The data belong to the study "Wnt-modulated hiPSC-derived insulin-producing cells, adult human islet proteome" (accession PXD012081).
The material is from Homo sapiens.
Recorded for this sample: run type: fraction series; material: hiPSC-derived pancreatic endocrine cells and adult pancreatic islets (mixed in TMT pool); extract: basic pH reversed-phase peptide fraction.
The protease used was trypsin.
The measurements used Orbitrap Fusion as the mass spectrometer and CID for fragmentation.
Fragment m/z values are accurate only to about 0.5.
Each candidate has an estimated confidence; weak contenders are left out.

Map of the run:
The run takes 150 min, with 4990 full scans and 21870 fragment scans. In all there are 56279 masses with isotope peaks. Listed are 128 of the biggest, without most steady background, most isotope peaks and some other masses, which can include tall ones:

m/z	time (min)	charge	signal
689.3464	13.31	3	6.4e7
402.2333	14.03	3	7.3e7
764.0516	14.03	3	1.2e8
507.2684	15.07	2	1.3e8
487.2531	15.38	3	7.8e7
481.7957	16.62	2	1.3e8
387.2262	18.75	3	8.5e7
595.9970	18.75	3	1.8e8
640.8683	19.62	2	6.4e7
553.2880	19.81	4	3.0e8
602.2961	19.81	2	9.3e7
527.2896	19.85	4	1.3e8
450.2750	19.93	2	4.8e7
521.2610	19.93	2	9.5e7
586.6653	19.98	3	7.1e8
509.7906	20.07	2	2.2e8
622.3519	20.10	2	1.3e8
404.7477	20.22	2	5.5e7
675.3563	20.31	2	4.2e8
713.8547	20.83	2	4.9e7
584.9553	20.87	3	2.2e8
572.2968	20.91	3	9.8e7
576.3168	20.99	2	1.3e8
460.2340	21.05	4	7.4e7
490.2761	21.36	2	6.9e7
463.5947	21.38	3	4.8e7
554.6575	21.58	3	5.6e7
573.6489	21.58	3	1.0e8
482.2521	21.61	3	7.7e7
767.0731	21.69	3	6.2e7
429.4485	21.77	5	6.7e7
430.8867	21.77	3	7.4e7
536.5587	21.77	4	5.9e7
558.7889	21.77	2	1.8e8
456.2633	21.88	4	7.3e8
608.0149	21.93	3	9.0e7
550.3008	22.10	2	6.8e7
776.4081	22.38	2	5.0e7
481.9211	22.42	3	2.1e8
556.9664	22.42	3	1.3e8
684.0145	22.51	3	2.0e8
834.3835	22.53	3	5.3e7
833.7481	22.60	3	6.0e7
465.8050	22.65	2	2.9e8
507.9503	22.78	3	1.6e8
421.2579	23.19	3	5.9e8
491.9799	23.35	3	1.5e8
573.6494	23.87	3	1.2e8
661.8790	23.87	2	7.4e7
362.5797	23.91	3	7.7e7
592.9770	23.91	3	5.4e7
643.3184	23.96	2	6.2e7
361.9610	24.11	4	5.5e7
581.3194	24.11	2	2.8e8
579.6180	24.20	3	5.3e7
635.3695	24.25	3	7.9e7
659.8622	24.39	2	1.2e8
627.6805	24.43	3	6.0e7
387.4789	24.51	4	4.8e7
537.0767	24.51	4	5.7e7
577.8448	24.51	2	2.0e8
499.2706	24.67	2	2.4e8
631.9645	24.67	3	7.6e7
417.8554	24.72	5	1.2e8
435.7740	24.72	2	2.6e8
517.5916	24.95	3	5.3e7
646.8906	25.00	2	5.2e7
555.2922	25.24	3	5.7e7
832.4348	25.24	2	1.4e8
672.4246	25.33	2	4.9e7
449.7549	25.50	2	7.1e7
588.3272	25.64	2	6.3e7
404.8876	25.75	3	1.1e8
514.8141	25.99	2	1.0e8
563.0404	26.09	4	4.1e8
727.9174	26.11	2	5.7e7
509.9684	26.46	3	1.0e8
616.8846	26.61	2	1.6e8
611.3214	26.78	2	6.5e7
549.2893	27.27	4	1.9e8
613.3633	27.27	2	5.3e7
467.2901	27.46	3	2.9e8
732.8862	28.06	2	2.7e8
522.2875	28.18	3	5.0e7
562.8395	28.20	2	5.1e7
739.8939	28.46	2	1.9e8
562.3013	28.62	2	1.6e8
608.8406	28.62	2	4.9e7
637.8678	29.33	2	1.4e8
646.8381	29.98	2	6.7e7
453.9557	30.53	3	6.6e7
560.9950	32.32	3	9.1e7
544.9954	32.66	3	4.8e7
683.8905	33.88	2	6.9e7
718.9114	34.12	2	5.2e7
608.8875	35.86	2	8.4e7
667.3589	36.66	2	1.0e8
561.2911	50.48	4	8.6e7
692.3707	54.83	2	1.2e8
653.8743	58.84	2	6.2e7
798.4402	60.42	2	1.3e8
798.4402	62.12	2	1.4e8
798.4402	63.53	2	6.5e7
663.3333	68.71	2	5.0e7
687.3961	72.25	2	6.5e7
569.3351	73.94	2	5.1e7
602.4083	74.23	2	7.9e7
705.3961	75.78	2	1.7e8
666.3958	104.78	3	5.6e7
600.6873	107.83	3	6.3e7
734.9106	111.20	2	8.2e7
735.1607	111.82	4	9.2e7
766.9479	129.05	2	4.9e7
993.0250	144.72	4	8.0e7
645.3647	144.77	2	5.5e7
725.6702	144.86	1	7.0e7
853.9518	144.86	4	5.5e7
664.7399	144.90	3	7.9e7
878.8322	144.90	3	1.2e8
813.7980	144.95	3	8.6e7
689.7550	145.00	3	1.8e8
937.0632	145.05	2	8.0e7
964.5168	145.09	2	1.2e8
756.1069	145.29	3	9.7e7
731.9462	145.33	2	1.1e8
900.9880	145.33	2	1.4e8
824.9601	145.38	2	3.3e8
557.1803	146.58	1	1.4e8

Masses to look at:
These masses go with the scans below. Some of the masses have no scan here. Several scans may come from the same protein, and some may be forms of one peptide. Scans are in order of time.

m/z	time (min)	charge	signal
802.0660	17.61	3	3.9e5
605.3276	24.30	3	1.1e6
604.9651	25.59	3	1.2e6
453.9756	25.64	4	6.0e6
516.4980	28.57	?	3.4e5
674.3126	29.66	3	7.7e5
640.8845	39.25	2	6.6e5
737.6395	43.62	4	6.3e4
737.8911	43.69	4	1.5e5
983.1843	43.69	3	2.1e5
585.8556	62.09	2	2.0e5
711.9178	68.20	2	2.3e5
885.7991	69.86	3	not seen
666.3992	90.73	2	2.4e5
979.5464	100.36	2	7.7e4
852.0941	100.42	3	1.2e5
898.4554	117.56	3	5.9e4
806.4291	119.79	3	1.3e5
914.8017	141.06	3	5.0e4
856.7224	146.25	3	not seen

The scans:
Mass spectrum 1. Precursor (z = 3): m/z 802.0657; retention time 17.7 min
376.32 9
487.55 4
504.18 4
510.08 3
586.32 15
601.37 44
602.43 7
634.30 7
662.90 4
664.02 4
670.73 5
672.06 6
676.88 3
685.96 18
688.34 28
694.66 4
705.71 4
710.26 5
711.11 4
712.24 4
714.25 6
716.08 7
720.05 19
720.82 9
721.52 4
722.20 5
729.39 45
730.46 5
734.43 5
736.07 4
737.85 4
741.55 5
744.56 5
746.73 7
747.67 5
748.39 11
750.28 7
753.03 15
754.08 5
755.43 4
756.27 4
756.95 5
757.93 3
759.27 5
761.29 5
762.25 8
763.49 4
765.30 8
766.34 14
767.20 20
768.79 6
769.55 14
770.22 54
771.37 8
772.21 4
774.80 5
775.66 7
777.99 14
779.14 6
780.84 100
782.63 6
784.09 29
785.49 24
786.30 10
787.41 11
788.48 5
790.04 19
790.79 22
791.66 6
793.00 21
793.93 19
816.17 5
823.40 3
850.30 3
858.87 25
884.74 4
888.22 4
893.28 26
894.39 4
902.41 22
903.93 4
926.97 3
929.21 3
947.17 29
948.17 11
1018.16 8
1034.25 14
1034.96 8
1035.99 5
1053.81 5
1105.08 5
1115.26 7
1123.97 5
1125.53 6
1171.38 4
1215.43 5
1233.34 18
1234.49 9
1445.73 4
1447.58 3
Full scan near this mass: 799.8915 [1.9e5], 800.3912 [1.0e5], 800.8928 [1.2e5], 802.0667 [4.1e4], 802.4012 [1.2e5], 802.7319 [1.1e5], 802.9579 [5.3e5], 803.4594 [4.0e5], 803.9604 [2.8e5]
Suggested sequence: [+229.1629]-TESSPSEASQHSMQSPQK[+229.1629], 99%
Annotated peaks:
504.18 y2
586.32 y8++
601.37 y3
602.43 y3 iso1
685.96 b11++ or y17-H2O+++
688.34 y4
720.05 b12-H2O++ or y11-H2O++
729.39 y11++ or b12++
816.17 y5
858.87 b14++
893.28 b15-H2O++
902.41 b15++
947.17 b7 or y6
1018.16 b8
1034.25 y7
1171.38 y8
1233.34 b10
1234.49 b10 iso1

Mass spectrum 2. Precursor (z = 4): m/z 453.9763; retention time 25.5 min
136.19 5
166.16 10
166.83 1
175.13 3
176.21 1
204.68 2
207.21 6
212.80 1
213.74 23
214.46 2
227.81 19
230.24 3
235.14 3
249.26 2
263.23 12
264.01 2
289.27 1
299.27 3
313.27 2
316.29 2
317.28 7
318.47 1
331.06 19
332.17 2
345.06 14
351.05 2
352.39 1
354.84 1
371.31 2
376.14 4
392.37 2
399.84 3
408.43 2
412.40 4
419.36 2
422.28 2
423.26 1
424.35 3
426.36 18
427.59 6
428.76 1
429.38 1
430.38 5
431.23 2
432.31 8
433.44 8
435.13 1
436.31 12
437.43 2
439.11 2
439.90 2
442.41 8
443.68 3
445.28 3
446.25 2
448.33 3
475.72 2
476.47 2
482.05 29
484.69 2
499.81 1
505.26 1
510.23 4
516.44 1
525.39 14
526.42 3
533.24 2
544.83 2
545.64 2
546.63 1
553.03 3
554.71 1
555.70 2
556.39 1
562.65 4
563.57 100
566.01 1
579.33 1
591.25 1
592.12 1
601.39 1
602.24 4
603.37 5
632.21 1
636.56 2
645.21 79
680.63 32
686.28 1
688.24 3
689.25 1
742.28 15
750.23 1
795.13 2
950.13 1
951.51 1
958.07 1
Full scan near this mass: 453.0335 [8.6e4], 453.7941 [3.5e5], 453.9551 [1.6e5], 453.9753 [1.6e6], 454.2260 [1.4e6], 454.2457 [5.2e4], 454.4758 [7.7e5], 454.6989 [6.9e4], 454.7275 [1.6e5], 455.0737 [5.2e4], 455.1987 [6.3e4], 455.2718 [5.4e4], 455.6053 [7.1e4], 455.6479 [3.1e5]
Suggested sequence: [+229.1629]-SHAYYVC[+57.0215]AWDRR, 99%
Annotated peaks:
136.19 imm Y
166.16 y2++
175.13 y1
227.81 b2++
263.23 b3++
317.28 b1
331.06 y2
345.06 b4++
426.36 a2 or b5++
432.31 y6++
436.31 b2-H2O
437.43 b2-H2O iso1
482.05 y7++
525.39 b3
526.42 b3 iso1
563.57 y8++
645.21 y9++
680.63 y10++
688.24 b4
689.25 b4 iso1
742.28 b10++

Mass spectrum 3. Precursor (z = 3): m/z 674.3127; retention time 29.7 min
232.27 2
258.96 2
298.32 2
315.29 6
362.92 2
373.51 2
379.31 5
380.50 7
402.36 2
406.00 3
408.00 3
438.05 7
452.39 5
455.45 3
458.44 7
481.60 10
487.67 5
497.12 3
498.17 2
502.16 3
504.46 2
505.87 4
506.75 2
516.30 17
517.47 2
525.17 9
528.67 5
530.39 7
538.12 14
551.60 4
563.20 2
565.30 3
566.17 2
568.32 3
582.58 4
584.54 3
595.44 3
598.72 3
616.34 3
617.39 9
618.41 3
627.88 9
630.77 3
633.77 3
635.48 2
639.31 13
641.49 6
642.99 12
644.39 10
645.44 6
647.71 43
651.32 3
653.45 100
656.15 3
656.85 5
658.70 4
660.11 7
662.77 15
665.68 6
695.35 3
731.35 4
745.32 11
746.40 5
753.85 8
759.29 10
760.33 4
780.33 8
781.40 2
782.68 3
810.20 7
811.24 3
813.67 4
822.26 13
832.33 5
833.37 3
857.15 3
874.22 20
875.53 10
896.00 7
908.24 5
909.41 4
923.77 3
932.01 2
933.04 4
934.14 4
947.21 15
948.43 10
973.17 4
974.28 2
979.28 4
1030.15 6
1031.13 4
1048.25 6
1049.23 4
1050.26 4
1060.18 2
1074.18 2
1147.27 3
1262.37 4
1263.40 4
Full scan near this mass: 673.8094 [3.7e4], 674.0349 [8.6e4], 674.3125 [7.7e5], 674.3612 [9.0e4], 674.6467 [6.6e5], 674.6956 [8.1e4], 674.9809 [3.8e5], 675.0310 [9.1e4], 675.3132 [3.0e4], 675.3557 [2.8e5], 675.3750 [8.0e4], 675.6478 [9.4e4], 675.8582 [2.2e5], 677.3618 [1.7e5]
Suggested sequence: [+229.1629]-VEWTSDTVDNEHM[+15.9949]GR, 99%
Annotated peaks:
516.30 y4
517.47 y4 iso1
525.17 b7++
538.12 y9++
616.34 a3
644.39 b3
745.32 b4
746.40 b4 iso1
759.29 y6
760.33 y6 iso1
822.26 b12++
832.33 b5
833.37 b5 iso1
874.22 y7
947.21 b6

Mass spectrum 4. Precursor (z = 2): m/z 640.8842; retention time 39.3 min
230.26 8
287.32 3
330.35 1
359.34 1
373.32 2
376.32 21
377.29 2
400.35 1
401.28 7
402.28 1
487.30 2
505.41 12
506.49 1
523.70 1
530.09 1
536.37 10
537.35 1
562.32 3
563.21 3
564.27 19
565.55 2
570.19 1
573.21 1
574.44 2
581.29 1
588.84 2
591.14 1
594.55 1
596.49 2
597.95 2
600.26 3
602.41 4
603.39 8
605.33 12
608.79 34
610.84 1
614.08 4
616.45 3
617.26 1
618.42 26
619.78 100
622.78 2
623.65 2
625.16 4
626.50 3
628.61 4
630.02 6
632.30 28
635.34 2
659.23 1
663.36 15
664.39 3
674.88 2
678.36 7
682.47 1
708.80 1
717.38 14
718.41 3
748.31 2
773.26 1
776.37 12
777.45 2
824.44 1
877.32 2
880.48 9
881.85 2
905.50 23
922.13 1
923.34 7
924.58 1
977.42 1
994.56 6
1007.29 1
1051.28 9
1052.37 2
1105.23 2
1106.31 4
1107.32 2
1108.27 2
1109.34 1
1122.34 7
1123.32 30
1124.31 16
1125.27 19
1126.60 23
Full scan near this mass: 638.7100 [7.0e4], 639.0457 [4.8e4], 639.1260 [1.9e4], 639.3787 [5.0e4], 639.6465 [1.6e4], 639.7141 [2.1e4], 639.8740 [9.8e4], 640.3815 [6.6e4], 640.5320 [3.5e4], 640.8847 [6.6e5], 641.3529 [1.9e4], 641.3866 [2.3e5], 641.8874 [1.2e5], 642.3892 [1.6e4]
Suggested sequence: [+229.1629]-GNYVLEK[+229.1629], 99%
Annotated peaks:
287.32 b1
373.32 a2
376.32 y1
377.29 y1 iso1
401.28 b2
402.28 b2 iso1
505.41 y2
506.49 y2 iso1
536.37 a3
564.27 b3
618.42 y3
663.36 b4
664.39 b4 iso1
717.38 y4
718.41 y4 iso1
776.37 b5
777.45 b5 iso1
880.48 y5
905.50 b6
994.56 y6

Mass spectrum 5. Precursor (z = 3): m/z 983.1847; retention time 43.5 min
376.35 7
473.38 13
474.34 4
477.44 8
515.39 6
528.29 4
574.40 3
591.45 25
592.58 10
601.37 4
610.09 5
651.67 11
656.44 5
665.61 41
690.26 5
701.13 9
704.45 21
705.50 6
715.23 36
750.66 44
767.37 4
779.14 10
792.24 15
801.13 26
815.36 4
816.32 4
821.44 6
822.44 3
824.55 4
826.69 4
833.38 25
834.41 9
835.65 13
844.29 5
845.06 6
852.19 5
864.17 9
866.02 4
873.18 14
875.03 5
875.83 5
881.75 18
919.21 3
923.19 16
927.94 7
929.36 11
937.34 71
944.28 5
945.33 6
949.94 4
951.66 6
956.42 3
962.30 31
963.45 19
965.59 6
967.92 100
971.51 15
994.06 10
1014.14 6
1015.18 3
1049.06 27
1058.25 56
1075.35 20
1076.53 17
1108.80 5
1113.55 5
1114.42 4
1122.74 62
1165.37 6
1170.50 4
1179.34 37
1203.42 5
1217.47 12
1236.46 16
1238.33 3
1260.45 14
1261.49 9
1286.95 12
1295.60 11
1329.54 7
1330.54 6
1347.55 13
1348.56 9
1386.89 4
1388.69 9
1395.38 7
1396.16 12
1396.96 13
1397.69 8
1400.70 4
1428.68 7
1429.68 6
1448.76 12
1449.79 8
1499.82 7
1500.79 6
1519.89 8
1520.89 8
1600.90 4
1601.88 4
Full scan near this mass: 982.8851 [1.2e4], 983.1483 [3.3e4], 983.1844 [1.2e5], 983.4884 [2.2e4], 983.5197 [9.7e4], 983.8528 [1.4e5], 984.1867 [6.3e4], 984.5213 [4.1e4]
Suggested sequence: [+229.1629]-ERPPSSSSGSQVATSGQLEEINTK[+229.1629], 99%
Annotated peaks:
591.45 y3
592.58 y3 iso1
665.61 b11++
704.45 y4
705.50 y4 iso1
715.23 b12++
750.66 b13++
792.24 b14-NH3++ or b14-H2O++
801.13 b14++ or y13-H2O++
815.36 y5-H2O
833.38 y5
834.41 y5 iso1
844.29 b15++
873.18 b16++
937.34 b17++
944.28 y6-H2O
945.33 y6-NH3
962.30 y6
963.45 y6 iso1
1049.06 b19-H2O++
1058.25 b19++
1075.35 y7
1122.74 b20++
1179.34 b21++
1203.42 y8
1217.47 y22++
1236.46 b22++
1260.45 y9
1261.49 y9 iso1
1295.60 y23++
1347.55 y10
1348.56 y10 iso1
1428.68 b12
1429.68 b12 iso1
1448.76 y11
1449.79 y11 iso1
1519.89 y12
1520.89 y12 iso1

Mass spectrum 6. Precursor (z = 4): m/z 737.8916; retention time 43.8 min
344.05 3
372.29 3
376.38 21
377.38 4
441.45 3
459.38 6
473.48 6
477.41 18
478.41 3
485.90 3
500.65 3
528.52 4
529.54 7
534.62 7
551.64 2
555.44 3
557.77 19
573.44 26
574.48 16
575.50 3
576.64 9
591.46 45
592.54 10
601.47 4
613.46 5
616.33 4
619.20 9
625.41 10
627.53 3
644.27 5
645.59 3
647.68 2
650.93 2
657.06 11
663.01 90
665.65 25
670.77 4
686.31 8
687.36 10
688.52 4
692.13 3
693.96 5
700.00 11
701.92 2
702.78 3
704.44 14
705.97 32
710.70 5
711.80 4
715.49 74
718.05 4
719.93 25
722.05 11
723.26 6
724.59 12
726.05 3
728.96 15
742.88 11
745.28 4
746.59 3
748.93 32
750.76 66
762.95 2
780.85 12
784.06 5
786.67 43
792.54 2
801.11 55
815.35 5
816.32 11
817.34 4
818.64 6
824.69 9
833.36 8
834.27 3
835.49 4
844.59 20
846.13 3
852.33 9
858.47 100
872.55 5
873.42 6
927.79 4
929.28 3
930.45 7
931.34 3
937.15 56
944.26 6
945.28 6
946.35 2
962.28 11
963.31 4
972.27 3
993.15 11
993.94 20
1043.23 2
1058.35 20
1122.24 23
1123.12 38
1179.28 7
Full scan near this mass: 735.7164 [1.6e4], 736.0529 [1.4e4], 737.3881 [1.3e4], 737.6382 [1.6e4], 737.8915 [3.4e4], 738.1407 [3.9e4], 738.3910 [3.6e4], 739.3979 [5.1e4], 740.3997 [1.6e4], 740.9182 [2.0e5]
Suggested sequence: [+229.1629]-ERPPSSSSGSQVATSGQLEEINTK[+229.1629] at M+1, 60%; else [+229.1629]-ERPPSSSSGSQ[+0.9840]VATSGQLEEINTK[+229.1629], 35%
Deamidation and a 13C precursor both add about 1 Da.
Annotated peaks (best match):
376.38 y1
377.38 y1 iso1
477.41 y2
478.41 y2 iso1
557.77 b9++
573.44 y3-H2O
591.46 y3
592.54 y3 iso1
665.65 b11++
704.44 y4
750.76 b13++
801.11 b14++
833.36 y5
834.27 y5 iso1
844.59 b15++
937.15 b17++
993.94 b18++
1058.35 b19++

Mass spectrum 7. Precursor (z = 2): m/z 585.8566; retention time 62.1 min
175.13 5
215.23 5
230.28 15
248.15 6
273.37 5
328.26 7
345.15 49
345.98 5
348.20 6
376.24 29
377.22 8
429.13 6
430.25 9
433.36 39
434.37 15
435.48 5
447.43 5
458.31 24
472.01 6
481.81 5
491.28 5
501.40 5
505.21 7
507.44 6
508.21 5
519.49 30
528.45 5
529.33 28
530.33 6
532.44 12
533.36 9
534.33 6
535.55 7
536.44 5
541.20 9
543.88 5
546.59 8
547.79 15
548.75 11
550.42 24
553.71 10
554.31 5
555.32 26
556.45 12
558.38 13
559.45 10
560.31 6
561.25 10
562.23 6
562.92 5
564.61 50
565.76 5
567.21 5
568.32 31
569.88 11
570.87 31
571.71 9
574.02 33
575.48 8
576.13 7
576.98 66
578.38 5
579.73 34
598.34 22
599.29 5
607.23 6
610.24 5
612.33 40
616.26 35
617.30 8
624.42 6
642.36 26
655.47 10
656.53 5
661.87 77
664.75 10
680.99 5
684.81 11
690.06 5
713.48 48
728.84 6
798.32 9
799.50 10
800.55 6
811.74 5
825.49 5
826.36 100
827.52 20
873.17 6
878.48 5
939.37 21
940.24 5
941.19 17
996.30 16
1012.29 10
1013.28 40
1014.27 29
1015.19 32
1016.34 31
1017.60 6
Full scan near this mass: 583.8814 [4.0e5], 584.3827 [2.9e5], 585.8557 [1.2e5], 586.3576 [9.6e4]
Suggested sequence: [+229.1629]-DLASPLIGR, 99%
Annotated peaks:
175.13 y1
328.26 y3-NH3
345.15 y3 or b1
430.25 a2
458.31 y4 or b2
529.33 b3
530.33 b3 iso1
555.32 y5
556.45 y5 iso1
576.98 p-H2O++
598.34 b4-H2O
599.29 b4-H2O iso1
616.26 b4
617.30 b4 iso1
624.42 y6-H2O
642.36 y6
713.48 y7
826.36 y8 or b6

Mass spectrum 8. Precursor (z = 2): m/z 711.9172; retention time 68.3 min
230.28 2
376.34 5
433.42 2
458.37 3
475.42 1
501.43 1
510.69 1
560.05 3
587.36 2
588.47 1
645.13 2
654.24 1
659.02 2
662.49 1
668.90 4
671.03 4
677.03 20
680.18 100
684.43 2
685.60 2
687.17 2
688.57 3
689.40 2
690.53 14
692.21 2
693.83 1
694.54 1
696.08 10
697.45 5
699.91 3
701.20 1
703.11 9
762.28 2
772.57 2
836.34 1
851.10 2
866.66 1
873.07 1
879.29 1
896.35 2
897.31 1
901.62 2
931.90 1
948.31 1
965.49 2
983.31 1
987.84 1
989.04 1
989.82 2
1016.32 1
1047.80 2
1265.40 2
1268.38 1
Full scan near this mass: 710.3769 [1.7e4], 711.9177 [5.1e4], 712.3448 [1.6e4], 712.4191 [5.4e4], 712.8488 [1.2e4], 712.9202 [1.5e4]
Suggested sequence: [+229.1629]-LDETM[+15.9949]LVK[+229.1629], 90%
Annotated peaks:
376.34 y1
688.57 b4
703.11 p-H2O++
1047.80 b7

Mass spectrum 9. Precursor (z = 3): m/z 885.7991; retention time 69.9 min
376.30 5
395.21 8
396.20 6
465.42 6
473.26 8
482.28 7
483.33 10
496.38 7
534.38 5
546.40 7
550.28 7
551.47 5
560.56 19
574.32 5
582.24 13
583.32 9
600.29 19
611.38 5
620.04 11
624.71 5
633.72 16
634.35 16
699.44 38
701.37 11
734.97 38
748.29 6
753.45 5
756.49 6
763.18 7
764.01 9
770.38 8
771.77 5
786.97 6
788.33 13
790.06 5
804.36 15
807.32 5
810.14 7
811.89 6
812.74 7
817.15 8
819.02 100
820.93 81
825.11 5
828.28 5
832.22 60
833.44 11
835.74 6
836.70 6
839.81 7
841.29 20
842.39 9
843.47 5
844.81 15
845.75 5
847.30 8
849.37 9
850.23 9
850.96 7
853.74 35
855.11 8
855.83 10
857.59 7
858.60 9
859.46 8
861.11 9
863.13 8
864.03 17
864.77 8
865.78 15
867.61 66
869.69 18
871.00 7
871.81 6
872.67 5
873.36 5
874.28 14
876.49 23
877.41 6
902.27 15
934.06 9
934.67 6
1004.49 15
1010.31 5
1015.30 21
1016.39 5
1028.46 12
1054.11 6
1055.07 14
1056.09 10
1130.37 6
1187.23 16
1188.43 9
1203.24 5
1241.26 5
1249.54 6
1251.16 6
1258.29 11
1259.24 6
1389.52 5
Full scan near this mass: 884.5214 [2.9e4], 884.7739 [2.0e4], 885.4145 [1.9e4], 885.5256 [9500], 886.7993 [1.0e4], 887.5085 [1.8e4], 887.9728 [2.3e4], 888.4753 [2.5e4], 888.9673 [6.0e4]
Suggested sequence: [+229.1629]-K[+229.1629]QTESSFMAGDINSTPTLNR, 99%
Annotated peaks:
582.24 y5-H2O
600.29 y5
633.72 b7++
699.44 b8++
701.37 y6
734.97 b9++
763.18 b10++
788.33 y7 or a3
820.93 b11++
855.83 y16++
902.27 y8
1004.49 a5
1015.30 y9
1016.39 y9 iso1
1028.46 b15++
1130.37 y10
1187.23 y11
1249.54 b7-NH3
1258.29 y12
1259.24 y12 iso1
1389.52 y13

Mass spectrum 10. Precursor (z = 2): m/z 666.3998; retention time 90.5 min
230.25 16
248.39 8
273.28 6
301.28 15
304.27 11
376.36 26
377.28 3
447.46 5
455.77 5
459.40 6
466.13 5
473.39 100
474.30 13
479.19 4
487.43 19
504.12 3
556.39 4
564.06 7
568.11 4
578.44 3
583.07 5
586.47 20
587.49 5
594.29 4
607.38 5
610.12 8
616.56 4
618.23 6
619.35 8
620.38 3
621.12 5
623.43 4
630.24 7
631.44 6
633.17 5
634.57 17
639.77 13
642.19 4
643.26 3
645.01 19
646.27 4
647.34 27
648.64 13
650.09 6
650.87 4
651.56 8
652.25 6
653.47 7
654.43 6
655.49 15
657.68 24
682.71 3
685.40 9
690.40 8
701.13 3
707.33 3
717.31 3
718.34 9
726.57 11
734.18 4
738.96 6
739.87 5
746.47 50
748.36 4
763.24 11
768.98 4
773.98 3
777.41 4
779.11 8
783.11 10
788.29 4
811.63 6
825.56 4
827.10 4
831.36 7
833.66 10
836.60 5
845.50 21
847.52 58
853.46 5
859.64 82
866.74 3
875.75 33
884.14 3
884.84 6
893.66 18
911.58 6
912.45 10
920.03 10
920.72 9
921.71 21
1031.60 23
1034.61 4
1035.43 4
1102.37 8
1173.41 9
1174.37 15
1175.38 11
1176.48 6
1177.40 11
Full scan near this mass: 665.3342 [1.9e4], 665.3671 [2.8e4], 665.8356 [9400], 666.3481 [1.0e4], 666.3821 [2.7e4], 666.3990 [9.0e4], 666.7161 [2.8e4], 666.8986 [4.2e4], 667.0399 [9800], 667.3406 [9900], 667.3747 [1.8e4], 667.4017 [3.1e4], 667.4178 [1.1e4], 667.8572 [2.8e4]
Suggested sequence: [+229.1629]-AWC[+57.0215]VIPK[+229.1629], 99%
Annotated peaks:
273.28 a1
301.28 b1
376.36 y1
377.28 y1 iso1
459.40 a2
473.39 y2
474.30 y2 iso1
487.43 b2
586.47 y3
587.49 y3 iso1
619.35 a3
647.34 b3
657.68 p-H2O++
685.40 y4
746.47 b4
845.50 y5
859.64 b5
1031.60 y6

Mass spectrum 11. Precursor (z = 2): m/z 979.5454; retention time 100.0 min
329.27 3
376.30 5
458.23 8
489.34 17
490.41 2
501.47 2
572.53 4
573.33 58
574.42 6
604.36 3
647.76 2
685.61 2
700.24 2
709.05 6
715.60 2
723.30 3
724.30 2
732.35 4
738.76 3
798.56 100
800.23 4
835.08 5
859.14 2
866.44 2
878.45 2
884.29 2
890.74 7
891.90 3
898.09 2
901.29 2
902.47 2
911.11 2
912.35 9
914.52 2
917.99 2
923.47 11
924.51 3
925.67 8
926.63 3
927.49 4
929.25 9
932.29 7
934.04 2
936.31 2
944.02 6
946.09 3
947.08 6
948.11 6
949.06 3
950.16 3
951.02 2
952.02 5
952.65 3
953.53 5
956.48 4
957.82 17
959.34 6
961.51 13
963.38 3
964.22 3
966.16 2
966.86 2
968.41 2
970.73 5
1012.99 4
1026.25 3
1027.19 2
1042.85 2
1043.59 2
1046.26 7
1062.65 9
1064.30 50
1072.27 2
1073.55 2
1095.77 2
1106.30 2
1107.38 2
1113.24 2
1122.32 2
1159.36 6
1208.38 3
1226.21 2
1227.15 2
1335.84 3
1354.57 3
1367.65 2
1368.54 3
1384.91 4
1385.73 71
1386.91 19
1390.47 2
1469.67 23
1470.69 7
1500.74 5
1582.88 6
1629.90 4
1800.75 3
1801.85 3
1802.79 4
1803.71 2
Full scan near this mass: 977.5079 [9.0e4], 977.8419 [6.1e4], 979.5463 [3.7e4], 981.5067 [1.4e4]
Suggested sequence: [+229.1629]-VEDPEINSIQDIK[+229.1629], 99%
Annotated peaks:
329.27 b1
376.30 y1
458.23 b2
489.34 y2
490.41 y2 iso1
573.33 b3
574.42 b3 iso1
604.36 y3
732.35 y4
912.35 b6
914.52 y6-H2O
1354.57 b10
1367.65 y10-H2O
1385.73 y10
1386.91 y10 iso1
1469.67 b11
1470.69 b11 iso1
1500.74 y11
1582.88 b12
1629.90 y12

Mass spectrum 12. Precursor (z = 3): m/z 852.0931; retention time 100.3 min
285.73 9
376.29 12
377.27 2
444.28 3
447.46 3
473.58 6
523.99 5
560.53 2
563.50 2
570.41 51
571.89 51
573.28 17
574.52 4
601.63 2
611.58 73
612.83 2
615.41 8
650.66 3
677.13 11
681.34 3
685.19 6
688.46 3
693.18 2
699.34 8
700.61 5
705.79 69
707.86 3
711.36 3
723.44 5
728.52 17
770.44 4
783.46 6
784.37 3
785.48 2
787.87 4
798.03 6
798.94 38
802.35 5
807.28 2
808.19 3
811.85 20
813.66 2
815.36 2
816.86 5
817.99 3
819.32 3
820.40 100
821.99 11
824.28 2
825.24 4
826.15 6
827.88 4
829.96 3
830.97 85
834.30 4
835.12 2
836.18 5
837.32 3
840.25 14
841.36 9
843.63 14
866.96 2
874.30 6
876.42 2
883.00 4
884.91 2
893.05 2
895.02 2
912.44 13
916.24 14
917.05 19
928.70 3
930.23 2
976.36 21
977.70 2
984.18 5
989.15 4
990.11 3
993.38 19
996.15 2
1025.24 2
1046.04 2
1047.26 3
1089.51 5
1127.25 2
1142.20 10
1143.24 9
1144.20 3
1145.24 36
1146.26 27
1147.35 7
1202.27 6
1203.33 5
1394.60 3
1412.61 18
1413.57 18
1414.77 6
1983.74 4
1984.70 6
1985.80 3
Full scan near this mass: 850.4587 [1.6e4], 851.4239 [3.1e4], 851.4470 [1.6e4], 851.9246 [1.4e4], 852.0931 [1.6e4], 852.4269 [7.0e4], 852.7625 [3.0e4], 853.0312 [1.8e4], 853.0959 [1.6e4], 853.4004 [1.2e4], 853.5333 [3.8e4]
Suggested sequence: [+229.1629]-SQDQWDGVGPLPDC[+57.0215]AEPPK[+229.1629], 99%
Annotated peaks:
285.73 y3++
376.29 y1
377.27 y1 iso1
570.41 y3
571.89 y8++
573.28 b8++
677.13 y10++
681.34 y4-H2O
688.46 b4
699.34 y4
705.79 y11++
770.44 y5
783.46 y13++
874.30 b5
893.05 b14++
912.44 y6-H2O
993.38 b16++
1142.20 y8
1143.24 y8 iso1
1145.24 b8
1146.26 b8 iso1
1394.60 b11-H2O
1412.61 b11
1413.57 b11 iso1
1984.70 b16
1985.80 b16 iso1

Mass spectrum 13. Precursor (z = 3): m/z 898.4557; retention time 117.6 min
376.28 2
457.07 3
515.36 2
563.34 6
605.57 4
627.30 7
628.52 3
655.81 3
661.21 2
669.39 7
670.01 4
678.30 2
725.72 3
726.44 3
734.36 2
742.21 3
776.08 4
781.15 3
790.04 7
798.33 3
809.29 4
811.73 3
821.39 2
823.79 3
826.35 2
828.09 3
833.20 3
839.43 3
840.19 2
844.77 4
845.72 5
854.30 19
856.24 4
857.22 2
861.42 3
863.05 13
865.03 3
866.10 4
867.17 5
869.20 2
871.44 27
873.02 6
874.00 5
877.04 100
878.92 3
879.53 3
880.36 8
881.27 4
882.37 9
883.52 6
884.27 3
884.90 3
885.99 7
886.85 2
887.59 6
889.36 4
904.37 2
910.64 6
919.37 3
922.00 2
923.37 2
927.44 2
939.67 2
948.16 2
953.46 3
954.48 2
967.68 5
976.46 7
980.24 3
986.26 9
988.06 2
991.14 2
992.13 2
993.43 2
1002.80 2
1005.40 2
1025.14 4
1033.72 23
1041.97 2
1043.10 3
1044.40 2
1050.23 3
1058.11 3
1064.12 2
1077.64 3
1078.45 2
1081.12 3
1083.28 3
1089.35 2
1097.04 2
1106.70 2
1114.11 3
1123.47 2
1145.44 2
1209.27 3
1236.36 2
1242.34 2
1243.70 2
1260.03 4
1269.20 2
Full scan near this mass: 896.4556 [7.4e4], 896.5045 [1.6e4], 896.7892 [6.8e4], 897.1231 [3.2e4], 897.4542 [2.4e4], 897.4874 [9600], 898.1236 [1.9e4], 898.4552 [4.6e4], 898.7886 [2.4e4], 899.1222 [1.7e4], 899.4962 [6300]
Suggested sequence: [+229.1629]-REPQVNQQQLQQLMDM[+15.9949]GFTR at M+1, 98%
Annotated peaks:
627.30 y5
839.43 b5
854.30 b12++
953.46 b6
954.48 b6 iso1
986.26 y8
1033.72 b15++

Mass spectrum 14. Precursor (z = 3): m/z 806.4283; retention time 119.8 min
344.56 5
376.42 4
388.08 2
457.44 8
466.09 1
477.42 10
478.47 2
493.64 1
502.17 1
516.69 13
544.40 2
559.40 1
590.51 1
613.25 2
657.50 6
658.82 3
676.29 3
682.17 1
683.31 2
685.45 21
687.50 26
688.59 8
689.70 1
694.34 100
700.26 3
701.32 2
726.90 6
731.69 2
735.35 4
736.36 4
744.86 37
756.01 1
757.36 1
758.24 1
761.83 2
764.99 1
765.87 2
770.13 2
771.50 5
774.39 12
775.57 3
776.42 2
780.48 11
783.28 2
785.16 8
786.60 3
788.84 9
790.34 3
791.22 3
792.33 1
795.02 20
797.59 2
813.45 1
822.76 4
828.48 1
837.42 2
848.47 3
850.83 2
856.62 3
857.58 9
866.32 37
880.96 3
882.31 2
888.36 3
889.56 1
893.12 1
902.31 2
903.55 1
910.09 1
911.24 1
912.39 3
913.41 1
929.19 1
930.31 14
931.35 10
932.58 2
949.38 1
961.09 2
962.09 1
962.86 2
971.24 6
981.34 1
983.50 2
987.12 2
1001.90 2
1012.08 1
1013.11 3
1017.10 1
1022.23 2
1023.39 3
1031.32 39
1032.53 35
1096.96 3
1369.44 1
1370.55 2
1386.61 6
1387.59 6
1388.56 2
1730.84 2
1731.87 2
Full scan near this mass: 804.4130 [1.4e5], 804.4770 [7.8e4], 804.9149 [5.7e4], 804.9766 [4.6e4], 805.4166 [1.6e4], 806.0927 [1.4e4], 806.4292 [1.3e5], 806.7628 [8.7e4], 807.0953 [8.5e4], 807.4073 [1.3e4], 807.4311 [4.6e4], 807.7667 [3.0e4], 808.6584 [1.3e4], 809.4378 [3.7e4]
Suggested sequence: [+229.1629]-SVQLSWTPGDDNNSPITK[+229.1629], 99%
Annotated peaks:
376.42 y1
477.42 y2
478.47 y2 iso1
544.40 b3
657.50 b4
687.50 y4
688.59 y4 iso1
694.34 y11++
735.35 y12-H2O++
744.86 y12++
774.39 y5
775.57 y5 iso1
837.42 y13++
866.32 b14++
880.96 y14++
888.36 y6
889.56 y6 iso1
912.39 b6-H2O
913.41 b6-H2O iso1
930.31 b6
931.35 b6 iso1
971.24 b16++
1031.32 b7
1386.61 y11
1387.59 y11 iso1

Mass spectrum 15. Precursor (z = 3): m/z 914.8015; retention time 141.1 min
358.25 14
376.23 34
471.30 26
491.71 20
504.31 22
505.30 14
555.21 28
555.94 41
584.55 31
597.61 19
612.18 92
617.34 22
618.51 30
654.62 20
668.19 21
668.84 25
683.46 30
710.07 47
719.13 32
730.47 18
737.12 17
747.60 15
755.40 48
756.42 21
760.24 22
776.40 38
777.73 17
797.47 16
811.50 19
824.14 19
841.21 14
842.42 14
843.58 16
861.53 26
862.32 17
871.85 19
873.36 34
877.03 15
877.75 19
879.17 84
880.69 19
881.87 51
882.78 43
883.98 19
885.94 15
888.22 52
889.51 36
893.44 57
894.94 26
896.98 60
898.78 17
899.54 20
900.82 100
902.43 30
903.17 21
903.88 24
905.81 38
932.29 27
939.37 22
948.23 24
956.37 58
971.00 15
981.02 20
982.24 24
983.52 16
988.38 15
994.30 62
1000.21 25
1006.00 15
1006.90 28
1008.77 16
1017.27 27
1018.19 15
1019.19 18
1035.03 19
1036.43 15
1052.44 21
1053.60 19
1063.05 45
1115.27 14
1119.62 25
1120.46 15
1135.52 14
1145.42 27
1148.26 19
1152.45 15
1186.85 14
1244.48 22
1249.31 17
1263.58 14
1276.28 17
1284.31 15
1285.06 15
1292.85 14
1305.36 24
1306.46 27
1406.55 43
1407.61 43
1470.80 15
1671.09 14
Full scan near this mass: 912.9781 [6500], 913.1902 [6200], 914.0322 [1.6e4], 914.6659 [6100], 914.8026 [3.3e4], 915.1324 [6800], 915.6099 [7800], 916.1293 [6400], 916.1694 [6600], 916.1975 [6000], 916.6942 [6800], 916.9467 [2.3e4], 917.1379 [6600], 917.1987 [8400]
Suggested sequence: unassigned

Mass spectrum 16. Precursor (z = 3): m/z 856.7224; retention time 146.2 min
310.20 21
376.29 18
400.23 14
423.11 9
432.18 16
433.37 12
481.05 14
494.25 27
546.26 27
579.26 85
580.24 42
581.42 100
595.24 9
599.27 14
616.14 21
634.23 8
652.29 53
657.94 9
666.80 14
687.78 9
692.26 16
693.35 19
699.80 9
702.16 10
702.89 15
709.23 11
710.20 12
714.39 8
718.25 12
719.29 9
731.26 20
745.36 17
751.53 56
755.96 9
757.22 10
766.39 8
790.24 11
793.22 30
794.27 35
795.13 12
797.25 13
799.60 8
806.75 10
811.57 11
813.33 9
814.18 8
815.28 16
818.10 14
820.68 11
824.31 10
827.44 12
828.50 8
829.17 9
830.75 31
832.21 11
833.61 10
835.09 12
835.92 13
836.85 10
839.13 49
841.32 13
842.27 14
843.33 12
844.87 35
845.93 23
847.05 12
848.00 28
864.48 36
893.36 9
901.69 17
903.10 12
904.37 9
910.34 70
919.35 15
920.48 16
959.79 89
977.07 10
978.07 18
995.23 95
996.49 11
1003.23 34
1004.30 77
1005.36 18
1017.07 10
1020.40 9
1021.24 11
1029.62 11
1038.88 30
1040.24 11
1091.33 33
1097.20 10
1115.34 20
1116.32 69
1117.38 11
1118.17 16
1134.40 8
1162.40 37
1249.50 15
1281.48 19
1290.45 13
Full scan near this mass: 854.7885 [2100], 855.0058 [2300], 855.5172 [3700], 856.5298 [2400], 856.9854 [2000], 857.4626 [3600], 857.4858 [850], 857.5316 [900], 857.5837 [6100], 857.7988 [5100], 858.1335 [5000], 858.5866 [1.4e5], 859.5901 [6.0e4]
Suggested sequence: no reliable match

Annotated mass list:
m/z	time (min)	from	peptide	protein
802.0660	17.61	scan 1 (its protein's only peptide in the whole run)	[+229.1629]-TESSPSEASQHSMQSPQK[+229.1629]	SCML2 (rests on one peptide)
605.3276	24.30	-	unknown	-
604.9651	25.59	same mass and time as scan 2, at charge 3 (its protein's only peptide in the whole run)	[+229.1629]-SHAYYVC[+57.0215]AWDRR	MYADM (rests on one peptide)
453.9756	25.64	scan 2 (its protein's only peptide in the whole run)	[+229.1629]-SHAYYVC[+57.0215]AWDRR	MYADM (rests on one peptide)
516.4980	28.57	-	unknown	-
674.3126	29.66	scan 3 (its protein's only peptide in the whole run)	[+229.1629]-VEWTSDTVDNEHM[+15.9949]GR	PPP1R11 (rests on one peptide)
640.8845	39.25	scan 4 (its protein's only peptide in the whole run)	[+229.1629]-GNYVLEK[+229.1629]	BHMT (rests on one peptide)
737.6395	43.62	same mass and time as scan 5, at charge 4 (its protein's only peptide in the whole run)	[+229.1629]-ERPPSSSSGSQVATSGQLEEINTK[+229.1629]	ONECUT2 (rests on one peptide)
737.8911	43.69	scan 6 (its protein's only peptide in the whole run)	[+229.1629]-ERPPSSSSGSQVATSGQLEEINTK[+229.1629] at M+1 (uncertain)	ONECUT2 (rests on one peptide)
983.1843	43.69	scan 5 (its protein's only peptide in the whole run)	[+229.1629]-ERPPSSSSGSQVATSGQLEEINTK[+229.1629]	ONECUT2 (rests on one peptide)
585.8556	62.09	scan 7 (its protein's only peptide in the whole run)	[+229.1629]-DLASPLIGR	CCNB2 (rests on one peptide)
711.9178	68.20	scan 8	[+229.1629]-LDETM[+15.9949]LVK[+229.1629]	NF1
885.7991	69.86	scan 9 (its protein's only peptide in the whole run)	[+229.1629]-K[+229.1629]QTESSFMAGDINSTPTLNR	ADGRL1 (rests on one peptide)
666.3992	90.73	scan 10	[+229.1629]-AWC[+57.0215]VIPK[+229.1629]	FGD4
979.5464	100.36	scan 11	[+229.1629]-VEDPEINSIQDIK[+229.1629]	PDCD11
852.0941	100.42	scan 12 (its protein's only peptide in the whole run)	[+229.1629]-SQDQWDGVGPLPDC[+57.0215]AEPPK[+229.1629]	CTNND2 (rests on one peptide)
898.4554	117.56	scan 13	[+229.1629]-REPQVNQQQLQQLMDM[+15.9949]GFTR at M+1	HUWE1
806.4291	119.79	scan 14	[+229.1629]-SVQLSWTPGDDNNSPITK[+229.1629]	NRCAM
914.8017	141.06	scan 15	unknown	-
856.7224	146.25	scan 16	unknown	-